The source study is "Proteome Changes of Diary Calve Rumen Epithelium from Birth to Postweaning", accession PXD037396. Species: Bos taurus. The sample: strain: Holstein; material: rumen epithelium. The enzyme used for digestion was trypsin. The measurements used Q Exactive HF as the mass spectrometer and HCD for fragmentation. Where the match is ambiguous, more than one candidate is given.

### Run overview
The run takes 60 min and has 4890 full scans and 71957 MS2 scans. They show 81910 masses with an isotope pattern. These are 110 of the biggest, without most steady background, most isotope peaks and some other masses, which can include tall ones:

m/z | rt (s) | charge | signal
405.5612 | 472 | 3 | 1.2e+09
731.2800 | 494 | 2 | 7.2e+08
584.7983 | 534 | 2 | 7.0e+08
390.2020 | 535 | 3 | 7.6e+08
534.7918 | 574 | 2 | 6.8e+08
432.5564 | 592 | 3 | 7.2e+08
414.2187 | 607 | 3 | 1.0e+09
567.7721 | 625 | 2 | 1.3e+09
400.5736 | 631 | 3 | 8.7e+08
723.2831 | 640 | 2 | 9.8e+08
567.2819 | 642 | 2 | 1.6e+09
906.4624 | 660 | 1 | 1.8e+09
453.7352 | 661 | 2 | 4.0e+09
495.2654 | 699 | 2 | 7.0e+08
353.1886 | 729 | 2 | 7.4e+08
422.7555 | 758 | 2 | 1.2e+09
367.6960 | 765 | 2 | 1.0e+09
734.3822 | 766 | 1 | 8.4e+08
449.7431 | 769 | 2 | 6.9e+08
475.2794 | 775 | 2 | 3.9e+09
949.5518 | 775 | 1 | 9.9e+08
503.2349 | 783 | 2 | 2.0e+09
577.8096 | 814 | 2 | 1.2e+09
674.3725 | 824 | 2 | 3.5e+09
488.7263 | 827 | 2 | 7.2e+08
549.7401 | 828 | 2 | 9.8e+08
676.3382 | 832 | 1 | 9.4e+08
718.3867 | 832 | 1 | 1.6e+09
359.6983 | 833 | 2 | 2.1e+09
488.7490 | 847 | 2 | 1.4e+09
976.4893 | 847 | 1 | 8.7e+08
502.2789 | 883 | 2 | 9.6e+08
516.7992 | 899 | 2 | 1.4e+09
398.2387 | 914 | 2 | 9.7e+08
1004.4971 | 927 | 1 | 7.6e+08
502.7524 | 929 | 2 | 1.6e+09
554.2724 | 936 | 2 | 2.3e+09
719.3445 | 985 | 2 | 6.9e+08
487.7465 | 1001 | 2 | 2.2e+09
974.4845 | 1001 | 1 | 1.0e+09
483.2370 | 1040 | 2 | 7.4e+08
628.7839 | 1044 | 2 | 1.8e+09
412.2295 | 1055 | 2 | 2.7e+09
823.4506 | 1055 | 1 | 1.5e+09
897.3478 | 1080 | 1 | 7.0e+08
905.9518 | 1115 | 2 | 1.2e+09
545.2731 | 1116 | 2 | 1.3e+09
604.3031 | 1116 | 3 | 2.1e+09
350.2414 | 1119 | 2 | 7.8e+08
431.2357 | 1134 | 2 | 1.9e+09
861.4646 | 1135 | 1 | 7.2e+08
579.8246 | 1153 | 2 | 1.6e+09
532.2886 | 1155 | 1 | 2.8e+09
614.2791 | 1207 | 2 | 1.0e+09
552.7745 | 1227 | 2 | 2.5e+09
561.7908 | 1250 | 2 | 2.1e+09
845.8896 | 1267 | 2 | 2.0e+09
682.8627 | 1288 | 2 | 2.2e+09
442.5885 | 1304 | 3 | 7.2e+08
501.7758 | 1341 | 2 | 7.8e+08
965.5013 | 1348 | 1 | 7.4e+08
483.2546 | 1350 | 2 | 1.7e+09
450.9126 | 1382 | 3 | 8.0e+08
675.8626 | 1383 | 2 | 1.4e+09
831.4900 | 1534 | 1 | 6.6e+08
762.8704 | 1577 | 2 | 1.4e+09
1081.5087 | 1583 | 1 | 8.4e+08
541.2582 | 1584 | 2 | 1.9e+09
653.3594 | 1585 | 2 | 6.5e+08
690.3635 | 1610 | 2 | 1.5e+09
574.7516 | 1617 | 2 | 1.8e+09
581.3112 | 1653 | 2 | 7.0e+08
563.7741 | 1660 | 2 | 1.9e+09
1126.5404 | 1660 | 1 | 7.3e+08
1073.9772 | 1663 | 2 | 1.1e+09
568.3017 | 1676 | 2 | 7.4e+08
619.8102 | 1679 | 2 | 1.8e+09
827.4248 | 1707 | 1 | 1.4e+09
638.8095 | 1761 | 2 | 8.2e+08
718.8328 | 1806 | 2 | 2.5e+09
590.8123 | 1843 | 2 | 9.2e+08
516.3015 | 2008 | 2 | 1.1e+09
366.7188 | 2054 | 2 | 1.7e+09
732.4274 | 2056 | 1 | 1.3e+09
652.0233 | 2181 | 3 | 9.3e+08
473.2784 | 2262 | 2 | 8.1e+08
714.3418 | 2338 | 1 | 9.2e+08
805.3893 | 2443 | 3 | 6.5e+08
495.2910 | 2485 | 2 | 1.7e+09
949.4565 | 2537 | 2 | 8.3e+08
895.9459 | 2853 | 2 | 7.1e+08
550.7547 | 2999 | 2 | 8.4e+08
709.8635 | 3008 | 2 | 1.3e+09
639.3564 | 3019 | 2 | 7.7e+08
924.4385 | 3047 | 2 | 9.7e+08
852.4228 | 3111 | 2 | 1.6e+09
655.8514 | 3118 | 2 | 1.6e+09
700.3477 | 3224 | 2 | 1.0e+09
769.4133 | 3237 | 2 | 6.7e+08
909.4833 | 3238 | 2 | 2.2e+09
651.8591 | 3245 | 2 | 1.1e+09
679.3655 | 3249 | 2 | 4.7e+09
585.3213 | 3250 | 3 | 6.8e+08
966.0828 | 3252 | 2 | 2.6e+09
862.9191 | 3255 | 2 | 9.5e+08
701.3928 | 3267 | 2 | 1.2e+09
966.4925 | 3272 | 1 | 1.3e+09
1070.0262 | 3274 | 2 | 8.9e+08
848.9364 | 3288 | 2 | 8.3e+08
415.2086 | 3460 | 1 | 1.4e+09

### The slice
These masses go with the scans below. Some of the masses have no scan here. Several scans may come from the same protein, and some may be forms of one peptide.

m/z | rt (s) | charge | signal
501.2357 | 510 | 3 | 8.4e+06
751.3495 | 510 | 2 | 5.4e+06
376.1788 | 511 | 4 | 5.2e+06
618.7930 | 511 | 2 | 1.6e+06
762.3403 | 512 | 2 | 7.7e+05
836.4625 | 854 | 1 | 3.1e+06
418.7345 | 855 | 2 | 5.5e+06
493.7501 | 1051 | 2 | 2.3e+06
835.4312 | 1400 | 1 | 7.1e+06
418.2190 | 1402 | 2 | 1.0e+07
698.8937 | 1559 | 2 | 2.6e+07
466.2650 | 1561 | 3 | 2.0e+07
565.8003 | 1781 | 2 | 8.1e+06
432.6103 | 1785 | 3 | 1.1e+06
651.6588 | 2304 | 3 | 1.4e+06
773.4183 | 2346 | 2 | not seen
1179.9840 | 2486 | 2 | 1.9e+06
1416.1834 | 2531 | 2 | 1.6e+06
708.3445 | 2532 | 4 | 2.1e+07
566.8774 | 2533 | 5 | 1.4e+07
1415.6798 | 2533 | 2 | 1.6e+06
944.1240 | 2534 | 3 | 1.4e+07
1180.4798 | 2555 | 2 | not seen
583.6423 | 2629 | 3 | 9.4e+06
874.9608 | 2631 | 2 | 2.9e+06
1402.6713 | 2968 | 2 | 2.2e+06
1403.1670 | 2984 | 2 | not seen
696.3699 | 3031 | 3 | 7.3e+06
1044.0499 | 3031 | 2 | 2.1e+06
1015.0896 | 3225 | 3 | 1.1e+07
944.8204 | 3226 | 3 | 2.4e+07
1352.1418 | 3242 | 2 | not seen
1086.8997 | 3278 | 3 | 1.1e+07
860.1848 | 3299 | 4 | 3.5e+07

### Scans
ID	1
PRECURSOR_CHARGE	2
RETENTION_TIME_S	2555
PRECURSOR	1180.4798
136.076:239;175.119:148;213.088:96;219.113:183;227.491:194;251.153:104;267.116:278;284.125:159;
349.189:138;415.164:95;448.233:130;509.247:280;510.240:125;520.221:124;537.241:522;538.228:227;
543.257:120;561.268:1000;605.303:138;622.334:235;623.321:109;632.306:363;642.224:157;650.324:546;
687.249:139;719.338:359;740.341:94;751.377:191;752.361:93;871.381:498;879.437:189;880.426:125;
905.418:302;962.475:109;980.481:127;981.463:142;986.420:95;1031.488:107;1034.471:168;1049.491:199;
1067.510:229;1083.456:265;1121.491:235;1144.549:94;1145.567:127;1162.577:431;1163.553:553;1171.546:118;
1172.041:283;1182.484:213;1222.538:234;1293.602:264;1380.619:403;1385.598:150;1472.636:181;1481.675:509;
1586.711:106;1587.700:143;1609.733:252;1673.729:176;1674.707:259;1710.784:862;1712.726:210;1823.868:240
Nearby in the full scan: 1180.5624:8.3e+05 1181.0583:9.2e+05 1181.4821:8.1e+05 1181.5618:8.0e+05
Best hit: YMN(deam)NYSNSYTSEWSAPDAMK (confidence 0.50); YMNN(deam)YSNSYTSEWSAPDAMK (confidence 0.40)
Localization is not certain.
Protein: Tripartite motif-containing protein 29 (TRIM29, A0A3Q1MGC2)
Ions assigned (best match): imm(Y) at 136.08 | a2 at 267.12 | internal APD at 284.13 | y3 at 349.19 | internal PDAM at 415.16 | y5-H2O at 543.26 | y5 at 561.27 | y6 at 632.31 | b5 at 687.25 | y7 at 719.34 | y8 at 905.42 | y9 at 1034.47 | y10 at 1121.49 | y11 at 1222.54 | y12 at 1385.60 | y13 at 1472.64

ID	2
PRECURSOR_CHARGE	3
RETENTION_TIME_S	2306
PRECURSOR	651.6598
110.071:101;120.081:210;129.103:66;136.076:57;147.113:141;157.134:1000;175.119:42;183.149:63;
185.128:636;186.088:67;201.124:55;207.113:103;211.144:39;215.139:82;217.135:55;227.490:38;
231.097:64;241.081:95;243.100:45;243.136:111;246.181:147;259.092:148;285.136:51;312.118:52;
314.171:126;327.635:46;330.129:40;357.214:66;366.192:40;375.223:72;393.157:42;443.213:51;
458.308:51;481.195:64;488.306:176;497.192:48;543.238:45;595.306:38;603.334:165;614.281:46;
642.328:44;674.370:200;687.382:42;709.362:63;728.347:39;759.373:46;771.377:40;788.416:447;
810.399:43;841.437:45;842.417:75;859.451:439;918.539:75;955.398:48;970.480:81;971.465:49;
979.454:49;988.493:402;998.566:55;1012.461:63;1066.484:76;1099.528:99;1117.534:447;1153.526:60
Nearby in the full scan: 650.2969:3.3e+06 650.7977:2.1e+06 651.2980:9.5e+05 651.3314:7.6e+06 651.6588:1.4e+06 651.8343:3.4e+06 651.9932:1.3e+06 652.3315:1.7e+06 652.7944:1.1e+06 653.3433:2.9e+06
Best hit: PSSMNHMVAPITGGDIGIR (confidence 0.65)
Protein: Syndecan binding protein (SDCBP, A0AAA9SP21), if the peptide is right
Ions assigned: imm(H) at 110.07 | y1 at 175.12 | b6++ at 327.64 | b7++ at 393.16 | y4 at 458.31 | y7 at 687.38 | y8 at 788.42 | y16++ at 841.44 | b9 at 955.40 | y10 at 998.57

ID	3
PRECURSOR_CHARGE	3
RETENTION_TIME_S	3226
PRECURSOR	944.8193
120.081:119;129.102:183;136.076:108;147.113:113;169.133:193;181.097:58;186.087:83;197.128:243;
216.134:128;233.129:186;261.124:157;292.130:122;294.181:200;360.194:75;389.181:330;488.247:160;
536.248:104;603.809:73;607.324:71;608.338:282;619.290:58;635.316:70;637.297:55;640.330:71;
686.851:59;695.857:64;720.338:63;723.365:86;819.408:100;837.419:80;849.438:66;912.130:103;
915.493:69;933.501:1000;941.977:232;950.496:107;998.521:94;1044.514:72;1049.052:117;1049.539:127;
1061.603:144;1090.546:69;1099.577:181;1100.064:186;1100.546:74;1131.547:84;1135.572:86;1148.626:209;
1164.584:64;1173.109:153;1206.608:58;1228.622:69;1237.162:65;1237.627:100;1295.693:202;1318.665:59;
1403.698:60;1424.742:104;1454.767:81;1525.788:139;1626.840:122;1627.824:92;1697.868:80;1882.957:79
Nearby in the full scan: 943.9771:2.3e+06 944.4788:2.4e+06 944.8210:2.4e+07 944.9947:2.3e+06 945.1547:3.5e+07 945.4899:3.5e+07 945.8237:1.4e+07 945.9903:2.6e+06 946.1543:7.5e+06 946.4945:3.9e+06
Best hit: VPYQFTTLGQATTEFSKPLDGSGLFK (confidence 0.99)
Protein: Tripartite motif-containing protein 29 (TRIM29, A0A3Q1MGC2)
Ions assigned: imm(F) at 120.08 | y1-H2O at 129.10 | imm(Y) at 136.08 | y1 at 147.11 | a2 at 169.13 | internal GQ at 186.09 | b2 at 197.13 | internal SK at 216.13 | internal PY-CO at 233.13 | internal PY at 261.12 | internal YQ at 292.13 | y2 at 294.18 | b3 at 360.19 | internal PYQ at 389.18 | b4 at 488.25 | internal PYQF at 536.25 | a5 at 607.32 | y6 at 608.34 | b5 at 635.32 | internal PYQFT at 637.30 | y7 at 723.37 | b7-H2O at 819.41 | b7 at 837.42 | y16++ at 849.44 | y9-H2O at 915.49 | y9 at 933.50 | y18++ at 941.98 | b8 at 950.50 | y19++ at 998.52 | y20++ at 1049.05 | y10 at 1061.60 | y21++ at 1099.58 | b10 at 1135.57 | y11 at 1148.63 | y22-NH3++ at 1164.58 | y22++ at 1173.11 | b11 at 1206.61 | y23-NH3++ at 1228.62 | y12 at 1295.69 | y24++ at 1318.67 | y13 at 1424.74 | y14 at 1525.79 | y15 at 1626.84 | y16 at 1697.87 | y18 at 1882.96

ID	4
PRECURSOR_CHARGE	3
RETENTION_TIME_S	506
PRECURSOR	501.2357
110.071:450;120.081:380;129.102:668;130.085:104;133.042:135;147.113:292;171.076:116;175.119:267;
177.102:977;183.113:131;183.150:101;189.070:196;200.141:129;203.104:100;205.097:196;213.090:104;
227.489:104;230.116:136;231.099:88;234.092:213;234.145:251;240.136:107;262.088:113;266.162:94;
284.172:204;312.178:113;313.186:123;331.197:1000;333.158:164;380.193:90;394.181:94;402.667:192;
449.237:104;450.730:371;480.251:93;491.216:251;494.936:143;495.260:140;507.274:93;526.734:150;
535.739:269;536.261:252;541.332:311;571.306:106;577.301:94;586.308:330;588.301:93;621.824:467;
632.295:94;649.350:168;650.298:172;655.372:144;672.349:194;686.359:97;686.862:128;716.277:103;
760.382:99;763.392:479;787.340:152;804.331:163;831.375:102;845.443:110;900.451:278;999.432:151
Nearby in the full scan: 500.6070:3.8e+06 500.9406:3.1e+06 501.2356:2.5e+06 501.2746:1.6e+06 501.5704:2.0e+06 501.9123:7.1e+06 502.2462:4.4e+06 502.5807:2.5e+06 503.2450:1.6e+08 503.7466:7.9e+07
Best hit: GFQVAPDHHNDHK (confidence 0.99)
Protein: Cytoplasmic aconitate hydratase (ACO1, Q0VCU1)
Ions assigned: imm(H) at 110.07 | imm(F) at 120.08 | y1-H2O at 129.10 | y1-NH3 at 130.09 | y1 at 147.11 | a2 at 177.10 | b2 at 205.10 | y2-H2O at 266.16 | y2 at 284.17 | b3 at 333.16 | y6++ at 394.18 | y8-H2O++ at 491.22 | y9-H2O++ at 526.73 | y9++ at 535.74 | y5-H2O at 632.30 | y5 at 650.30 | internal PDHHND at 716.28 | y8 at 999.43
Another precursor seems to contribute: C(cam)TAGTLHNLSHHR (3+, m/z 501.91): y1 at 175.12 | b2 at 262.09 | y2 at 312.18 | y3 at 449.24 | y5 at 649.35 | y6 at 763.39 | y7 at 900.45

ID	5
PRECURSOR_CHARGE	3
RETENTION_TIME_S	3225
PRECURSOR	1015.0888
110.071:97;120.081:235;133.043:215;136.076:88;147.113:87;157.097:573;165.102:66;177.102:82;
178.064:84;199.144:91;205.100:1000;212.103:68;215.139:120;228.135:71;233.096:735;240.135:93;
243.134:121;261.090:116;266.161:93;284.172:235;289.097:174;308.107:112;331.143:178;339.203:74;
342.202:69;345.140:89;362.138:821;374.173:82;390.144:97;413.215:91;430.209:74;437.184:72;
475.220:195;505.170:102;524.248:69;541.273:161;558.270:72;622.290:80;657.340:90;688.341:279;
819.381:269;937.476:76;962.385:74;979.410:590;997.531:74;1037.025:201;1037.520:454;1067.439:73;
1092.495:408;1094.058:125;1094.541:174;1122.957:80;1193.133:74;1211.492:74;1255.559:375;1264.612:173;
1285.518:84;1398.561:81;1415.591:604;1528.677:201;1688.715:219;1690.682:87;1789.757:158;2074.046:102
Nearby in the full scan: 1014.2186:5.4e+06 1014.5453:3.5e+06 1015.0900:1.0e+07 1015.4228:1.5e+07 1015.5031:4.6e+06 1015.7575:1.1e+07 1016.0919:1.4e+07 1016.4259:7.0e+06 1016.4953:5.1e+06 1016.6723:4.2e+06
Best hit: TMELFC(cam)QTDQTC(cam)IC(cam)YLC(cam)MFQEHK (confidence 0.99)
Protein: Tripartite motif-containing protein 29 (TRIM29, A0A3Q1MGC2)
Ions assigned: imm(H) at 110.07 | imm(F) at 120.08 | imm(C(cam)) at 133.04 | imm(Y) at 136.08 | y1 at 147.11 | a2 at 205.10 | internal EL-CO at 215.14 | b2 at 233.10 | internal EL at 243.13 | internal ME at 261.09 | y2-H2O at 266.16 | y2 at 284.17 | internal C(cam)Q at 289.10 | internal FC(cam) at 308.11 | internal QTD at 345.14 | b3 at 362.14 | internal MEL at 374.17 | internal C(cam)QT at 390.14 | y3 at 413.22 | internal IC(cam)Y at 437.18 | b4 at 475.22 | internal C(cam)QTD at 505.17 | y4-NH3 at 524.25 | y4 at 541.27 | b5 at 622.29 | y5 at 688.34 | y6 at 819.38 | y7-NH3 at 962.39 | y7 at 979.41 | y16++ at 1067.44 | y8 at 1092.50 | y17-NH3++ at 1122.96 | y18++ at 1211.49 | y9 at 1255.56 | y10-NH3 at 1398.56 | y10 at 1415.59 | y11 at 1528.68 | y12 at 1688.72 | y13 at 1789.76

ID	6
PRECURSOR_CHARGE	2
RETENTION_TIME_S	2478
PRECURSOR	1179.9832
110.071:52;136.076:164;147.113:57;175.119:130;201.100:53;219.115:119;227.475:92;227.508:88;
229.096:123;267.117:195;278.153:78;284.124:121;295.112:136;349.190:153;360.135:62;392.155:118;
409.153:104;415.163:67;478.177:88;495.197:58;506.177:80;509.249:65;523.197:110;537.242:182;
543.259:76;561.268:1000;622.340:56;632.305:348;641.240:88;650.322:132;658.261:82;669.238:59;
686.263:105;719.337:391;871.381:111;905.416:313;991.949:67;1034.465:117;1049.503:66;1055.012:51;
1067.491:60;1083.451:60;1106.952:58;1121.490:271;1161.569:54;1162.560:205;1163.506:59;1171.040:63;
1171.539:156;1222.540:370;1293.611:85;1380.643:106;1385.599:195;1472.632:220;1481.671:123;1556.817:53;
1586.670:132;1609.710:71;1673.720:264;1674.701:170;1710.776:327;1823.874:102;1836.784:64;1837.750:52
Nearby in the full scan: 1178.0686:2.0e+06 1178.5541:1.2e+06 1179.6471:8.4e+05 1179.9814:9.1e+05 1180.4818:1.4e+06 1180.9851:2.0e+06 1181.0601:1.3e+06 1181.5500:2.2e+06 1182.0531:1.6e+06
Best hit: YMNNYSNSYTSEWSAPDAMK (confidence 0.99)
Protein: Tripartite motif-containing protein 29 (TRIM29, A0A3Q1MGC2)
Ions assigned: imm(Y) at 136.08 | y1 at 147.11 | a2 at 267.12 | y2 at 278.15 | internal APD at 284.12 | b2 at 295.11 | y3 at 349.19 | internal MNN at 360.14 | internal NNY at 392.16 | b3 at 409.15 | internal PDAM at 415.16 | b4 at 523.20 | y5-H2O at 543.26 | y5 at 561.27 | y6 at 632.31 | a5 at 658.26 | b5-NH3 at 669.24 | b5 at 686.26 | y7 at 719.34 | y8 at 905.42 | y9 at 1034.47 | y10 at 1121.49 | y11 at 1222.54 | y12 at 1385.60 | y13 at 1472.63 | y14 at 1586.67 | y15 at 1673.72 | y16 at 1836.78

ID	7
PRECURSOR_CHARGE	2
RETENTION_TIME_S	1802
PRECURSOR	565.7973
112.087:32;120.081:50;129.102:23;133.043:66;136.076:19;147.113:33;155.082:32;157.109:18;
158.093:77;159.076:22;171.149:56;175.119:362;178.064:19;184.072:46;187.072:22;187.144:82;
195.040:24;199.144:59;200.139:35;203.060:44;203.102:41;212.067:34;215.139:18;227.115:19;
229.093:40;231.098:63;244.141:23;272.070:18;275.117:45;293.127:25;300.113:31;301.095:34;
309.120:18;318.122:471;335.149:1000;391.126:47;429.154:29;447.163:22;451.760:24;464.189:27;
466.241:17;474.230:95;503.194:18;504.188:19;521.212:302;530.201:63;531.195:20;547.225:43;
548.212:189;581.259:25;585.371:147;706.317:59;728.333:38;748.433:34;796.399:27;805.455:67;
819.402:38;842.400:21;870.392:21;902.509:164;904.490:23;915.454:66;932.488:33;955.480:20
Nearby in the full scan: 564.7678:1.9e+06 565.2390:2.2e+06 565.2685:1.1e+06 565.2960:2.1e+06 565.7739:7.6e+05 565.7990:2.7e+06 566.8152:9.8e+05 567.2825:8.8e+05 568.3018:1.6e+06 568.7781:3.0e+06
Best hit: NNPGYPSLIR (confidence 0.98)
Protein: Tripartite motif-containing protein 29 (TRIM29, A0A3Q1MGC2)
Ions assigned: imm(R-NH3) at 112.09 | imm(Y) at 136.08 | y1-H2O at 157.11 | y1-NH3 at 158.09 | y1 at 175.12 | b2-NH3 at 212.07 | b2 at 229.09 | b3-NH3 at 309.12 | y8++ at 451.76 | y5 at 585.37 | y6 at 748.43 | y7 at 805.46 | y8 at 902.51

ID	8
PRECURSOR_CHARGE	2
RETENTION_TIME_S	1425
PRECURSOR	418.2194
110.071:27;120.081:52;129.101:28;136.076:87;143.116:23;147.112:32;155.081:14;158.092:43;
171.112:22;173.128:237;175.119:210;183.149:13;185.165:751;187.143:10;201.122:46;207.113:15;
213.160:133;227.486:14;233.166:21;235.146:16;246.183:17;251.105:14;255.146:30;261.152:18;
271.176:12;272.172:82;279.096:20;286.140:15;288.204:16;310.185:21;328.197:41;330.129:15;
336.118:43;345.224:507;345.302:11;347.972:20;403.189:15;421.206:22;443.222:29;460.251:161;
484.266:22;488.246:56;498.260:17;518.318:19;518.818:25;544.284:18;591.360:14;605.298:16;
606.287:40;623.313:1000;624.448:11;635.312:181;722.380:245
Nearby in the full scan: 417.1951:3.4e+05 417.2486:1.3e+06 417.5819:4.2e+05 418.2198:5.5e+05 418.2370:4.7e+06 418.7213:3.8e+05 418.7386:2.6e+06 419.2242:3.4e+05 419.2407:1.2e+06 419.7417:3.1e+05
Best hit: SIFSEPR (confidence 0.95)
Protein: Tripartite motif-containing protein 29 (TRIM29, A0A3Q1MGC2)
Ions assigned: imm(F) at 120.08 | y1-NH3 at 158.09 | a2 at 173.13 | y1 at 175.12 | b2 at 201.12 | y2-NH3 at 255.15 | y2 at 272.17 | y4 at 488.25 | y5 at 635.31
Another precursor seems to contribute: LVYDGIR (2+, m/z 418.24): b2 at 213.16 | y2 at 288.20 | y3 at 345.22 | y4 at 460.25 | y5 at 623.31 | y6 at 722.38

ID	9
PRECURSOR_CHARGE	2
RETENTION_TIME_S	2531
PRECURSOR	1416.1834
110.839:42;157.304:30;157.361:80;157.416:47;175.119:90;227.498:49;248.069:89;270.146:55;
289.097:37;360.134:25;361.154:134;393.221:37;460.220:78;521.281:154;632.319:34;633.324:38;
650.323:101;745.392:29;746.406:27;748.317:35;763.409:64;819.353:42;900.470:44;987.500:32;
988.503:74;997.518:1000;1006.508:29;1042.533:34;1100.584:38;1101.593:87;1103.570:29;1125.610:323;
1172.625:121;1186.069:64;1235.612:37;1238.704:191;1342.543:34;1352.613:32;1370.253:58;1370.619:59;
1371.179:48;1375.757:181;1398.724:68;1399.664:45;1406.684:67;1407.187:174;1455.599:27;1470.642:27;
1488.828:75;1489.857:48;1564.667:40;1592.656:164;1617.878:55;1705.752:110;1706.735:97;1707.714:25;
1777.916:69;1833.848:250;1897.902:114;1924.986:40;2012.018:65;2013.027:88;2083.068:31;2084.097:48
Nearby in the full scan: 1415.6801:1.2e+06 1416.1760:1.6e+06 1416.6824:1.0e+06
Best hit: SC(cam)LVC(cam)QASFC(cam)ELHLKPHLEGAAFR via the M+1 peak (confidence 0.99)
Protein: Tripartite motif-containing protein 29 (TRIM29, A0A3Q1MGC2)
Ions assigned: y1 at 175.12 | b2 at 248.07 | internal C(cam)Q at 289.10 | internal C(cam)QA at 360.13 | b3 at 361.15 | y3 at 393.22 | b4 at 460.22 | y5 at 521.28 | y6-H2O at 632.32 | y6-H2O M+1 at 633.32 | y6 at 650.32 | y7-H2O at 745.39 | b6 at 748.32 | y7 at 763.41 | b7 at 819.35 | y8 at 900.47 | y9 at 997.52 | y17++ at 1006.51 | y10 at 1125.61 | y20++ at 1186.07 | y21++ at 1235.61 | y11 at 1238.70 | b11 at 1342.54 | y12 at 1375.76 | precursor-H2O++ at 1406.68 | precursor-NH3++ at 1407.19 | b12 at 1455.60 | y13 at 1488.83 | a13 at 1564.67 | b13 at 1592.66 | y14 at 1617.88 | b14 at 1705.75 | y15 at 1777.92 | b15 at 1833.85 | y16 at 1924.99 | y17 at 2012.02 | y17 M+1 at 2013.03 | y18 at 2083.07

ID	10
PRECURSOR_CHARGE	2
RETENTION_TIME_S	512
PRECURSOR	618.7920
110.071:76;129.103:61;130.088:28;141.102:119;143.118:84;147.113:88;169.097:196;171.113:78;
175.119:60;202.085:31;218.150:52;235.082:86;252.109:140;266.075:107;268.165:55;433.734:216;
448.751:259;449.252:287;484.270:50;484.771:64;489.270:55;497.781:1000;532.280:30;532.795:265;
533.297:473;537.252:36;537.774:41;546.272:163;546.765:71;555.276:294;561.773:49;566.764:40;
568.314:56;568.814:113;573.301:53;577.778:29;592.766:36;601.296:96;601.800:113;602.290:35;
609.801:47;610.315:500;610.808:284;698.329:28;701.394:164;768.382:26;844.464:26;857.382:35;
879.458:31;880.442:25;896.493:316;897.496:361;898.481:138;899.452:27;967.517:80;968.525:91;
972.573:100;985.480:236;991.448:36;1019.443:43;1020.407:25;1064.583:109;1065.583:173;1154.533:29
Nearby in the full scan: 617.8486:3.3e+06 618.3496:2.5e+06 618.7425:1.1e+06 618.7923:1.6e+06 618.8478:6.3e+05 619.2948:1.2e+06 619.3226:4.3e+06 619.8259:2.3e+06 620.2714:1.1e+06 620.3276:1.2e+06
Best hit: NHSTVTVEEAK with a sodium ion in place of a proton (+21.982 Da); the site is not settled (confidence 0.40)
Protein: Tripartite motif-containing protein 29 (TRIM29, A0A3Q1MGC2), if the peptide is right
Ions assigned: imm(H) at 110.07 | y1-H2O at 129.10 | y1-NH3 at 130.09 | y1 at 147.11 | y2 at 218.15 | b2-NH3 at 235.08 | b2 at 252.11 | y10++ at 561.77 | y6 at 698.33 | y8-H2O at 880.44 | y9 at 985.48 | a9 at 991.45 | b9 at 1019.44

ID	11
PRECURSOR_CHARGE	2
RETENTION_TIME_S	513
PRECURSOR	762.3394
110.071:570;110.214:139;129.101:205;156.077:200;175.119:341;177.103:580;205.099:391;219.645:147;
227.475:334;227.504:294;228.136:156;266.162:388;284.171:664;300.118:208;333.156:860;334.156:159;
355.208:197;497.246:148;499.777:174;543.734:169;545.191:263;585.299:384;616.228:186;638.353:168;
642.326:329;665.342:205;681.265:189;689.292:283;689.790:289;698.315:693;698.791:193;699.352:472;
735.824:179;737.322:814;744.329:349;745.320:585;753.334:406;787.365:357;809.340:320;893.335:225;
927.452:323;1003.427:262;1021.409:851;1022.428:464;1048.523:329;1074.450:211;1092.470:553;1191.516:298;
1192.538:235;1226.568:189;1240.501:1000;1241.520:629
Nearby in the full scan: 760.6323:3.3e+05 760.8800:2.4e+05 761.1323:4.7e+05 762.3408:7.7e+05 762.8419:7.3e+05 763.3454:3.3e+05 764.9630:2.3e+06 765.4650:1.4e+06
Against scan 4, the neutral mass is about 21.98 Da heavier. The peaks in common include that scan's b2, b3 and y2. Shifted by that mass: scan 4's y8 to 1021.41.
Best hit: GFQVAPDHHNDHK, carrying a sodium ion in place of a proton (+21.982 Da) at an undetermined site (confidence 0.90)
Protein: Cytoplasmic aconitate hydratase (ACO1, Q0VCU1)
Ions assigned: imm(H) at 110.07 | y1-H2O at 129.10 | a2 at 177.10 | b2 at 205.10 | internal QV at 228.14 | y2-H2O at 266.16 | y2 at 284.17 | b3 at 333.16 | b12++ at 689.29 | b12++ M+1 at 689.79 | b7 at 737.32 | precursor-H2O++ at 753.33 | y6 at 787.37 | y8-H2O at 1003.43 | y8 at 1021.41 | y9-H2O at 1074.45 | y9 at 1092.47 | y10 at 1191.52 | b11 at 1240.50

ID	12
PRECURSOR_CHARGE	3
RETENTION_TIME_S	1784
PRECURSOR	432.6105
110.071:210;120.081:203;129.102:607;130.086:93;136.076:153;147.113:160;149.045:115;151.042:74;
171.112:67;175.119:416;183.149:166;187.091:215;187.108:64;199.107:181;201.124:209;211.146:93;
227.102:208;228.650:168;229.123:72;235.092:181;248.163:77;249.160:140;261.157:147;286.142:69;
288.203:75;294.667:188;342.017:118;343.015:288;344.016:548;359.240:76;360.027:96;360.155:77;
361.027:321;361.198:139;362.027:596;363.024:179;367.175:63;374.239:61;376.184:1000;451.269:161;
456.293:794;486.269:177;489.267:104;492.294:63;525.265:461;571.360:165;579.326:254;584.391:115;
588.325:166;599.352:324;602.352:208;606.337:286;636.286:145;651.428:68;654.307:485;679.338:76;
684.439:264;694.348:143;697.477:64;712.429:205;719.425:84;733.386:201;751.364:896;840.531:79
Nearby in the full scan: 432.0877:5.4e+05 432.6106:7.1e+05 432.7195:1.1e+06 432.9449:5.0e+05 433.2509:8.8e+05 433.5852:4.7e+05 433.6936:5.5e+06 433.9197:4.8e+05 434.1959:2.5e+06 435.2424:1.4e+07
Best hit: RLESLLKPLAR (confidence 0.99)
Protein: FYVE and coiled-coil domain autophagy adaptor 1 (FYCO1, A0AAA9SH98)
Ions assigned: y1 at 175.12 | y4++ at 228.65 | y3 at 359.24 | y4 at 456.29 | b4 at 486.27 | a5 at 571.36 | y5 at 584.39 | b5 at 599.35 | a6 at 684.44 | y6 at 697.48 | b6 at 712.43 | b7 at 840.53
Another precursor seems to contribute: KPPGAQLGFNIR (3+, m/z 433.25): y2 at 288.20 | b5 at 451.27 | b6 at 579.33 | y5 at 606.34 | y6 at 719.43

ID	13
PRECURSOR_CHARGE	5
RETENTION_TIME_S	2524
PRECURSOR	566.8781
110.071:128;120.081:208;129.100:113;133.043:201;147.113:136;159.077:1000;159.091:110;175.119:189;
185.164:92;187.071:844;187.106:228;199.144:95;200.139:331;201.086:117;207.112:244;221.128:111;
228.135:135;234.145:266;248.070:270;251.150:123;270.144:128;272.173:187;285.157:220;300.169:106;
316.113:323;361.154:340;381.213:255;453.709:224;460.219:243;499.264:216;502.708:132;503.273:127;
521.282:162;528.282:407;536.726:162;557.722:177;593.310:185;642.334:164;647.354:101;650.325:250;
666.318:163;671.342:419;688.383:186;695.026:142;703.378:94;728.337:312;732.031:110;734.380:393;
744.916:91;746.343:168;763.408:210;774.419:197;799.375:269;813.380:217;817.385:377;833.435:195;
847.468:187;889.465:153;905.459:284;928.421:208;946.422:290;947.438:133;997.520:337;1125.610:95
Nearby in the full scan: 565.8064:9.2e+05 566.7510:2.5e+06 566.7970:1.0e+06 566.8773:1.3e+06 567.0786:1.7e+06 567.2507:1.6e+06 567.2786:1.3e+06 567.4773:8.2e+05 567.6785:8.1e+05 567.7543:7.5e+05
Best hit: SC(cam)LVC(cam)QASFC(cam)ELHLKPHLEGAAFR (confidence 0.99)
Protein: Tripartite motif-containing protein 29 (TRIM29, A0A3Q1MGC2)
Ions assigned: imm(H) at 110.07 | imm(F) at 120.08 | imm(C(cam)) at 133.04 | y1 at 175.12 | b2 at 248.07 | b3 at 361.15 | b4 at 460.22 | y9++ at 499.26 | y5 at 521.28 | y15+++ at 593.31 | y16+++ at 642.33 | y6 at 650.33 | y17+++ at 671.34 | y12++ at 688.38 | y18+++ at 695.03 | y7 at 763.41 | b21+++ at 813.38 | y15++ at 889.47 | y9 at 997.52 | y10 at 1125.61
Another precursor seems to contribute: VGQISFDLPR (2+, m/z 566.31): y2 at 272.17 | b3 at 285.16 | y5 at 647.35 | y6 at 734.38 | y7 at 847.47

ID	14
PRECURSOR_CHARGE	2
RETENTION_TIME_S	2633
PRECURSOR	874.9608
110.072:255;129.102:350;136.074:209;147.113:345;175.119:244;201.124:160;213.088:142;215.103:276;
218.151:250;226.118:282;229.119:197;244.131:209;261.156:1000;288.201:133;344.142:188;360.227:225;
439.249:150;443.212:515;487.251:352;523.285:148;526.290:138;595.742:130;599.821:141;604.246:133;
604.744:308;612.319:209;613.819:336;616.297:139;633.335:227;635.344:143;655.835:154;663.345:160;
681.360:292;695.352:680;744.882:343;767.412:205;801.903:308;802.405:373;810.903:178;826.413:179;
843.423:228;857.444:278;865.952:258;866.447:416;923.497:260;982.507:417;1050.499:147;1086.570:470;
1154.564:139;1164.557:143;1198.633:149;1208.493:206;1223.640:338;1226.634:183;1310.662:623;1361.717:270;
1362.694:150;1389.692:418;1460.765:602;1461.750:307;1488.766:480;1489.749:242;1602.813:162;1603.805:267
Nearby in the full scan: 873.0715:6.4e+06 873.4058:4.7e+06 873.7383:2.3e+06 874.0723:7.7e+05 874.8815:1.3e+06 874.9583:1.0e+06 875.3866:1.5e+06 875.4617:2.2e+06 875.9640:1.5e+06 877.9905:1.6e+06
Best hit: (pyro)-QTLLSHYRPFYVNK (confidence 0.99)
Protein: Tripartite motif-containing protein 29 (TRIM29, A0A3Q1MGC2)
Ions assigned: imm(H) at 110.07 | y1-H2O at 129.10 | imm(Y) at 136.07 | y1 at 147.11 | internal LS at 201.12 | b2 at 213.09 | y2-NH3 at 244.13 | y2 at 261.16 | y3 at 360.23 | b4 at 439.25 | y4 at 523.29 | b5 at 526.29 | y9++ at 612.32 | b10++ at 613.82 | y10++ at 655.84 | b6 at 663.35 | b11++ at 695.35 | b12++ at 744.88 | y6 at 767.41 | b13++ at 801.90 | b13++ M+1 at 802.41 | b7 at 826.41 | precursor-H2O++ at 865.95 | precursor-NH3++ at 866.45 | y7 at 923.50 | b8 at 982.51 | y8 at 1086.57 | a10 at 1198.63 | y9 at 1223.64 | b10 at 1226.63 | y10 at 1310.66 | b11 at 1389.69 | a12 at 1460.77 | b12 at 1488.77 | b13 at 1602.81 | b13 M+1 at 1603.81

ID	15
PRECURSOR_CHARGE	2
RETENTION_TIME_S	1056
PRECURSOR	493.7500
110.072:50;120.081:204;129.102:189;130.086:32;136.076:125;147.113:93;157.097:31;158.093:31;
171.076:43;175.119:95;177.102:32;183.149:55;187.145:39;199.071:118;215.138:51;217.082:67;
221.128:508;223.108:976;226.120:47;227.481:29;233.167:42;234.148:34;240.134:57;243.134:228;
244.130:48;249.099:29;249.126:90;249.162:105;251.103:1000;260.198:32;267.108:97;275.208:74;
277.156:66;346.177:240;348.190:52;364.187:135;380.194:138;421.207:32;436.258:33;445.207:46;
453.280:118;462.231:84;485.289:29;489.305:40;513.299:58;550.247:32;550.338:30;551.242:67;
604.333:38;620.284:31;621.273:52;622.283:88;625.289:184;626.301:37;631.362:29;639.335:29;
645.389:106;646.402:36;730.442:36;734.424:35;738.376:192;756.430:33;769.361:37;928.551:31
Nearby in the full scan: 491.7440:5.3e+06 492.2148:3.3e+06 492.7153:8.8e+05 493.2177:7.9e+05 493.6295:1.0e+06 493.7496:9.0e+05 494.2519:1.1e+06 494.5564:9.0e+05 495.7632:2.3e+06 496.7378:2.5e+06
Best hit: TFIYNNSK (confidence 0.99)
Protein: Cytoplasmic aconitate hydratase (ACO1, Q0VCU1)
Ions assigned: imm(F) at 120.08 | y1-H2O at 129.10 | y1-NH3 at 130.09 | imm(Y) at 136.08 | y1 at 147.11 | a2 at 221.13 | y4-NH3++ at 223.11 | y2 at 234.15 | b2 at 249.13 | y3 at 348.19 | y4-NH3 at 445.21 | y4 at 462.23 | b5-NH3 at 622.28 | y5 at 625.29 | y6 at 738.38
Another precursor seems to contribute: KNPLPPSVGVVDKK (3+, m/z 493.30): y2 at 275.21 | b4 at 453.28 | y4 at 489.31 | b5 at 550.34 | y6 at 645.39 | b7 at 734.42 | y9 at 928.55

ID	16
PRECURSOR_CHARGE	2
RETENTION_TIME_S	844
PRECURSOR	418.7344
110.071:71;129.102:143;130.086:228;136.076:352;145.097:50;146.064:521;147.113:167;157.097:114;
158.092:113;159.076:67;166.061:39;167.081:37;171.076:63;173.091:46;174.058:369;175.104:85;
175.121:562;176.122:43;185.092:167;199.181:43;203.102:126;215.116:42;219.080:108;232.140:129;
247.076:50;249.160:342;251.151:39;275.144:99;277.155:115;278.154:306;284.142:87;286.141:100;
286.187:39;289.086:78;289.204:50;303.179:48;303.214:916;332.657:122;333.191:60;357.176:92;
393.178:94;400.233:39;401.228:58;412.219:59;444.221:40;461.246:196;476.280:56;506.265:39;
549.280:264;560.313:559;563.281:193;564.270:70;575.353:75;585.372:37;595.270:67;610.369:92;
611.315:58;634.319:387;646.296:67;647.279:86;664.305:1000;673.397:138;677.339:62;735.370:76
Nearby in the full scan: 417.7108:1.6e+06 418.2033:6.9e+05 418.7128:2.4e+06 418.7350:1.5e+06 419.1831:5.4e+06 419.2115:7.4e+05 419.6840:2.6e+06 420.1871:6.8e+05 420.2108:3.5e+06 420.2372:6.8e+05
Best hit: YLVQTGR (confidence 0.99)
Protein: Cytoplasmic aconitate hydratase (ACO1, Q0VCU1)
Ions assigned: imm(Y) at 136.08 | y1-NH3 at 158.09 | y1 at 175.12 | y2-NH3 at 215.12 | y2 at 232.14 | a2 at 249.16 | b2 at 277.16 | y3 at 333.19 | y4-NH3 at 444.22 | y4 at 461.25 | y5 at 560.31 | y6 at 673.40

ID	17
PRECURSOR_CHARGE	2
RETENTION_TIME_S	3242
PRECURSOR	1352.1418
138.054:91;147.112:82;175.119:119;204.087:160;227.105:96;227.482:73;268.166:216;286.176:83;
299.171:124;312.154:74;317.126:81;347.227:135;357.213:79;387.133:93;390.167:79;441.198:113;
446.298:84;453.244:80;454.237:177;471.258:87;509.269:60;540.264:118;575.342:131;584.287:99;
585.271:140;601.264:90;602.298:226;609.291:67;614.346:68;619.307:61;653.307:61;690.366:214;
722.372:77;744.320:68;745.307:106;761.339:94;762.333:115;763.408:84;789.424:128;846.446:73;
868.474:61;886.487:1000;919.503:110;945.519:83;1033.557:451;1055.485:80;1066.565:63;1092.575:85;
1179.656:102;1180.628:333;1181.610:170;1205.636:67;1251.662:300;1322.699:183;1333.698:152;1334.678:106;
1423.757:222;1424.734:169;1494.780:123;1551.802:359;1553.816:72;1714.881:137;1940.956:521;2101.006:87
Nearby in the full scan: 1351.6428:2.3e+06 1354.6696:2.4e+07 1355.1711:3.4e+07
Best hit: ATIANMC(cam)PEYGATAAFFPVDEVSIK via the M+1 peak (confidence 0.99)
Protein: Cytoplasmic aconitate hydratase (ACO1, Q0VCU1)
Ions assigned: y1 at 147.11 | internal PE at 227.11 | b3-H2O at 268.17 | b3 at 286.18 | internal IAN at 299.17 | internal PVD at 312.15 | internal ANM at 317.13 | y3 at 347.23 | b4 at 357.21 | internal C(cam)PE at 387.13 | internal PEY at 390.17 | internal PVDE at 441.20 | y4 at 446.30 | b5-H2O at 453.24 | b5-NH3 at 454.24 | b5 at 471.26 | internal PVDEV at 540.26 | y5 at 575.34 | b6-H2O at 584.29 | b6-NH3 at 585.27 | b6 at 602.30 | y6 at 690.37 | b7-H2O at 744.32 | b7-NH3 at 745.31 | b7 at 762.33 | y7 at 789.42 | y8-H2O at 868.47 | y8 at 886.49 | y9 at 1033.56 | y10 at 1180.63 | y11 at 1251.66 | y12 at 1322.70 | y13 at 1423.76 | y14 at 1494.78 | y15 at 1551.80 | y16 at 1714.88 | y18 at 1940.96 | y19 at 2101.01

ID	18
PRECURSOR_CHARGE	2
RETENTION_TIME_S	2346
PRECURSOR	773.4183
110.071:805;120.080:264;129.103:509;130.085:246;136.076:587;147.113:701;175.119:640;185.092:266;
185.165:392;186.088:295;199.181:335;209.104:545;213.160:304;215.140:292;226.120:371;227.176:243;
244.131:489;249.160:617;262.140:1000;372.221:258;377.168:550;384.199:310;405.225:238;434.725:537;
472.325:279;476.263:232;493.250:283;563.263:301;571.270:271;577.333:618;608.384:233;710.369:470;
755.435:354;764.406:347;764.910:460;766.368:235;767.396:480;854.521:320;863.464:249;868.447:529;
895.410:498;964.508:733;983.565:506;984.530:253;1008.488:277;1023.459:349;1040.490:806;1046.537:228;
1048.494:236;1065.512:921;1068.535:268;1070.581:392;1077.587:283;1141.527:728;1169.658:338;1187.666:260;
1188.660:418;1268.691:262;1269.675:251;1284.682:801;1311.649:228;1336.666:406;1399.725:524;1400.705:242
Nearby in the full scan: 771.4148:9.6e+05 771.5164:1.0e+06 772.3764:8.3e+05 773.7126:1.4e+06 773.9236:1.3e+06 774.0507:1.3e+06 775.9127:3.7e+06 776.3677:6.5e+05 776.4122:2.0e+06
Best hit: RPIIQFVESVDDK (confidence 0.99)
Protein: Tripartite motif-containing protein 29 (TRIM29, A0A3Q1MGC2)
Ions assigned: imm(F) at 120.08 | y1-H2O at 129.10 | y1-NH3 at 130.09 | y1 at 147.11 | y2-H2O at 244.13 | y2 at 262.14 | y3 at 377.17 | y5 at 563.26 | b5 at 608.38 | precursor-H2O++ at 764.41 | precursor-NH3++ at 764.91 | b7 at 854.52 | b8 at 983.57 | y9-H2O at 1048.49 | b9 at 1070.58 | b10 at 1169.66 | b11 at 1284.68 | b12 at 1399.73
Another precursor seems to contribute: NAGLHC(cam)LELGLTGDTGPHAMVR (3+, m/z 773.71): y1 at 175.12 | b2 at 186.09 | y3 at 405.23 | y4 at 476.26 | b5 at 493.25 | y6 at 710.37 | b7 at 766.37 | y7 at 767.40 | y8 at 868.45 | b8 at 895.41 | b9 at 1008.49 | y10 at 1040.49 | b10 at 1065.51 | y13 at 1311.65 | b13 at 1336.67

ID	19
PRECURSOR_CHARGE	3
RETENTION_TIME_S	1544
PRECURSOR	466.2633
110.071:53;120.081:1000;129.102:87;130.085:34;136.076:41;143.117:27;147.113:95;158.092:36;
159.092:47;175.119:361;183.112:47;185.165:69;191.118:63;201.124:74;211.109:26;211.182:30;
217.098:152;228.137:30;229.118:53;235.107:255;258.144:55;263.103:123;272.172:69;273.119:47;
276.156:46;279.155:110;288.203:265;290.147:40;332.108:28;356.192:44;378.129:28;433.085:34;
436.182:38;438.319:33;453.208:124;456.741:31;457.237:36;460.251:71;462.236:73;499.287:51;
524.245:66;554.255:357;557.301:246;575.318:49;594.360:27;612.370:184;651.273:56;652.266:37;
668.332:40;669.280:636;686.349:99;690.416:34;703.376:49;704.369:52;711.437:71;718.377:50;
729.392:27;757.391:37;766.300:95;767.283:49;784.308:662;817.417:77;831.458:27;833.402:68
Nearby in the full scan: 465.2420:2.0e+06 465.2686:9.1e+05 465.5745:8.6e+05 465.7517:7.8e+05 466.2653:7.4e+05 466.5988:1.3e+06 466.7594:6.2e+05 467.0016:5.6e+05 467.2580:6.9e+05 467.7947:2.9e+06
Best hit: KPSVSIVEPGDIR (confidence 0.99)
Protein: Tripartite motif-containing protein 29 (TRIM29, A0A3Q1MGC2)
Ions assigned: y1-NH3 at 158.09 | y1 at 175.12 | y5++ at 279.16 | y2 at 288.20 | y4 at 460.25 | b5 at 499.29 | y5 at 557.30 | b6-H2O at 594.36 | b6 at 612.37 | y6-H2O at 668.33 | y6 at 686.35 | b7 at 711.44

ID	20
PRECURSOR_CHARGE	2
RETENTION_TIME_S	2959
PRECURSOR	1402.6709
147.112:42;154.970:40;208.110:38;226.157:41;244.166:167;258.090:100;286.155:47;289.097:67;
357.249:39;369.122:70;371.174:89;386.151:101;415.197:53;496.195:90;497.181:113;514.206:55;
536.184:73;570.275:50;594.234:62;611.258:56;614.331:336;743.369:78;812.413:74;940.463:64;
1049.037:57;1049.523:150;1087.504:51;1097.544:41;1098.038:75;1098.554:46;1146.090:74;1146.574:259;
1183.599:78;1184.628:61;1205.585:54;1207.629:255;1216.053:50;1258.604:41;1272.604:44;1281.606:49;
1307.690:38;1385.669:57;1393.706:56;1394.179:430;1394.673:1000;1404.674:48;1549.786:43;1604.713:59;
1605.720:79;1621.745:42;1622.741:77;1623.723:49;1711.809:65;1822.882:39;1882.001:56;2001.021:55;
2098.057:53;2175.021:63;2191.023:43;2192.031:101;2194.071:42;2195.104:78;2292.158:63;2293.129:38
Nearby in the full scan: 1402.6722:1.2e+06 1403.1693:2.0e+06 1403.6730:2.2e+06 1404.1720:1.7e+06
Best hit: VWEYSSTIQSSDDVPAVQGSSSFSLK (confidence 0.60)
Protein: Tripartite motif-containing protein 29 (TRIM29, A0A3Q1MGC2), if the peptide is right
Ions assigned: y1 at 147.11 | b2 at 286.16 | b3 at 415.20 | y8 at 812.41 | y9 at 940.46 | y12 at 1207.63

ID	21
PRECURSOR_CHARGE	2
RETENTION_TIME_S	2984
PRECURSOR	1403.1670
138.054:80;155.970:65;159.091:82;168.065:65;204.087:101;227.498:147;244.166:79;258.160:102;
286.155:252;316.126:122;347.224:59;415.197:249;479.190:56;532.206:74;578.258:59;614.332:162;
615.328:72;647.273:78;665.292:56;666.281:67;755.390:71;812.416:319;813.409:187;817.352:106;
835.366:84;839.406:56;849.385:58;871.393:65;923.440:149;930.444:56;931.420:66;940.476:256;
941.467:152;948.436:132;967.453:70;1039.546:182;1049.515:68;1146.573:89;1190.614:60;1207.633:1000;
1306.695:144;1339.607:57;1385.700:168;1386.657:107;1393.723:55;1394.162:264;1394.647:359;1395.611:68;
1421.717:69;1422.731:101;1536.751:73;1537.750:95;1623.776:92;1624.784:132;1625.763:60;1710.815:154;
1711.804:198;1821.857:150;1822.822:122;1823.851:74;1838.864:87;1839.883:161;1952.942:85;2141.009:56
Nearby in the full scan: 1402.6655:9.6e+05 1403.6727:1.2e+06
Best hit: VWEYSSTIQSSDDVPAVQGSSSFSLK via the M+1 peak (confidence 0.75); VWEYSSTIQ(deam)SSDDVPAVQGSSSFSLK (confidence 0.10)
A deamidated peptide is hard to tell from a heavier isotope of the unmodified one.
Protein: Tripartite motif-containing protein 29 (TRIM29, A0A3Q1MGC2)
Ions assigned (best match): imm(W) at 159.09 | a2 at 258.16 | b2 at 286.16 | y3 at 347.22 | b3 at 415.20 | internal WEY at 479.19 | b4 at 578.26 | b5-H2O at 647.27 | b5 at 665.29 | y7 at 755.39 | y8 at 812.42 | b7-H2O at 835.37 | y9-NH3 at 923.44 | y9 at 940.48 | b8-H2O at 948.44 | y10 at 1039.55 | y12-NH3 at 1190.61 | y12 at 1207.63 | y13 at 1306.70 | precursor-NH3++ at 1394.16 | y14 at 1421.72 | y14 M+1 at 1422.73 | y15 at 1536.75 | y15 M+1 at 1537.75 | y16 at 1623.78 | y16 M+1 at 1624.78 | y17 at 1710.82 | y18-NH3 at 1821.86 | y18 at 1838.86 | y18 M+1 at 1839.88

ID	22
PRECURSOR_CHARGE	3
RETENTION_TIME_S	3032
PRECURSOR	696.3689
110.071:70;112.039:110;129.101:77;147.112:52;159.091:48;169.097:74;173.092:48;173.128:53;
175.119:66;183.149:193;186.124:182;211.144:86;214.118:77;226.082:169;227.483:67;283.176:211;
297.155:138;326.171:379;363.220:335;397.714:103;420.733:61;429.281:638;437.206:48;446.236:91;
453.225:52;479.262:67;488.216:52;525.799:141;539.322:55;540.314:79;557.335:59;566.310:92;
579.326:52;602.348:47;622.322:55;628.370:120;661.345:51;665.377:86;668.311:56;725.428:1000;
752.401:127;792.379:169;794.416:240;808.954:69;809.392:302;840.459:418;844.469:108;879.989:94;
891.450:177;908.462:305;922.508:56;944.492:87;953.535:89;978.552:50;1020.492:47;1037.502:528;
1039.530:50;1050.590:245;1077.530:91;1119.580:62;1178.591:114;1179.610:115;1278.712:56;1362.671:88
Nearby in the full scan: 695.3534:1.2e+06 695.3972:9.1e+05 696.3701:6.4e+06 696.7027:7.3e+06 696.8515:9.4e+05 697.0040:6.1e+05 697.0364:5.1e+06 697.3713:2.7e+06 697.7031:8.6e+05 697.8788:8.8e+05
Best hit: (ac)-SNPFAHLVEPLDPAQPGKK (confidence 0.99)
Protein: Cytoplasmic aconitate hydratase (ACO1, Q0VCU1)
Ions assigned: imm(H) at 110.07 | y1-H2O at 129.10 | y1 at 147.11 | internal PA at 169.10 | internal PL-CO at 183.15 | internal GK at 186.12 | internal PL at 211.14 | b2-H2O at 226.08 | internal PGK at 283.18 | internal PAQ at 297.16 | internal VEP at 326.17 | y7++ at 363.22 | y8++ at 420.73 | y4 at 429.28 | internal PFAH at 453.23 | internal HLVE at 479.26 | b4 at 488.22 | y10++ at 525.80 | y5-NH3 at 540.31 | y5 at 557.34 | internal PFAHL at 566.31 | internal PAQPGK at 579.33 | internal PLDPAQ at 622.32 | y6 at 628.37 | internal PFAHLV at 665.38 | y7 at 725.43 | b7-NH3 at 792.38 | b7 at 809.39 | y8 at 840.46 | b8-NH3 at 891.45 | b8 at 908.46 | y17++ at 922.51 | y9 at 953.54 | b9-NH3 at 1020.49 | b9 at 1037.50 | y10 at 1050.59 | y12 at 1278.71 | b12 at 1362.67

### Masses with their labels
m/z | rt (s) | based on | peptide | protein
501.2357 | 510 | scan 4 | GFQVAPDHHNDHK | ACO1
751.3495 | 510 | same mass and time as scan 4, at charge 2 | GFQVAPDHHNDHK | ACO1
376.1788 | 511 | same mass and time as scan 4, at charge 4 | GFQVAPDHHNDHK | ACO1
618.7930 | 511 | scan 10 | NHSTVTVEEAK and a sodium ion in place of a proton (+21.982 Da), position not fixed by the fragments (only a guess) | TRIM29, if the peptide is right
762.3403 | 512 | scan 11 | GFQVAPDHHNDHK, carrying a sodium ion in place of a proton (+21.982 Da) at an undetermined site | ACO1
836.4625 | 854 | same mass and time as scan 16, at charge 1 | YLVQTGR | ACO1
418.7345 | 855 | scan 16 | YLVQTGR | ACO1
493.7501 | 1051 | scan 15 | TFIYNNSK | ACO1
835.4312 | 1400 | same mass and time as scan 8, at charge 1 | SIFSEPR | TRIM29
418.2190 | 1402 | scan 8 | SIFSEPR | TRIM29
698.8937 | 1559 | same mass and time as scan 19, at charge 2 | KPSVSIVEPGDIR | TRIM29
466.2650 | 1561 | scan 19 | KPSVSIVEPGDIR | TRIM29
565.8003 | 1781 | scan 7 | NNPGYPSLIR | TRIM29
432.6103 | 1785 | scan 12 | RLESLLKPLAR | FYCO1
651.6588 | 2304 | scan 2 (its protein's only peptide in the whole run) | PSSMNHMVAPITGGDIGIR (uncertain) | SDCBP, if the peptide is right (rests on one peptide)
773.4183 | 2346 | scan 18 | RPIIQFVESVDDK | TRIM29
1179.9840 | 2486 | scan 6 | YMNNYSNSYTSEWSAPDAMK | TRIM29
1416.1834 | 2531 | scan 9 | SC(cam)LVC(cam)QASFC(cam)ELHLKPHLEGAAFR via the M+1 peak | TRIM29
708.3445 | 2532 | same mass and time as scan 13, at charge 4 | SC(cam)LVC(cam)QASFC(cam)ELHLKPHLEGAAFR | TRIM29
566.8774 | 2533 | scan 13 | SC(cam)LVC(cam)QASFC(cam)ELHLKPHLEGAAFR | TRIM29
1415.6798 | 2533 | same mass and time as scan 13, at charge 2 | SC(cam)LVC(cam)QASFC(cam)ELHLKPHLEGAAFR | TRIM29
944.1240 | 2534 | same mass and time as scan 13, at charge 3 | SC(cam)LVC(cam)QASFC(cam)ELHLKPHLEGAAFR | TRIM29
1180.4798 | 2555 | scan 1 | YMN(deam)NYSNSYTSEWSAPDAMK (site uncertain) | TRIM29
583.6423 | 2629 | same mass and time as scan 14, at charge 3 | (pyro)-QTLLSHYRPFYVNK | TRIM29
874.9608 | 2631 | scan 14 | (pyro)-QTLLSHYRPFYVNK | TRIM29
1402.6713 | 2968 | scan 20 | VWEYSSTIQSSDDVPAVQGSSSFSLK (uncertain) | TRIM29, if the peptide is right
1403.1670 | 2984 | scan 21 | VWEYSSTIQSSDDVPAVQGSSSFSLK via the M+1 peak (uncertain) | TRIM29
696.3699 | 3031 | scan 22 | (ac)-SNPFAHLVEPLDPAQPGKK | ACO1
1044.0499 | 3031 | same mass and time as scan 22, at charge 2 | (ac)-SNPFAHLVEPLDPAQPGKK | ACO1
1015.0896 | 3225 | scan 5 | TMELFC(cam)QTDQTC(cam)IC(cam)YLC(cam)MFQEHK | TRIM29
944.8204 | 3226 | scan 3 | VPYQFTTLGQATTEFSKPLDGSGLFK | TRIM29
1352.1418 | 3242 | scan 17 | ATIANMC(cam)PEYGATAAFFPVDEVSIK via the M+1 peak | ACO1
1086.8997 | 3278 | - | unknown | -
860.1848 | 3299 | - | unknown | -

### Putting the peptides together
- Scans 1, 3, 5, 6, 7, 8, 9, 13, 14, 18, 19 and 21: 10 peptides of Tripartite motif-containing protein 29 (TRIM29, A0A3Q1MGC2). These scans cover residues 77-89, 130-149, 186-209, 231-253, 450-469, 513-538, 543-578 and 594-607 of its 617 residues. Scans 10 and 20 may belong here too.
- Scans 4, 11, 15, 16, 17 and 22: 5 peptides of Cytoplasmic aconitate hydratase (ACO1, Q0VCU1). These scans cover residues 2-20, 294-325 and 401-421 of its 889 residues.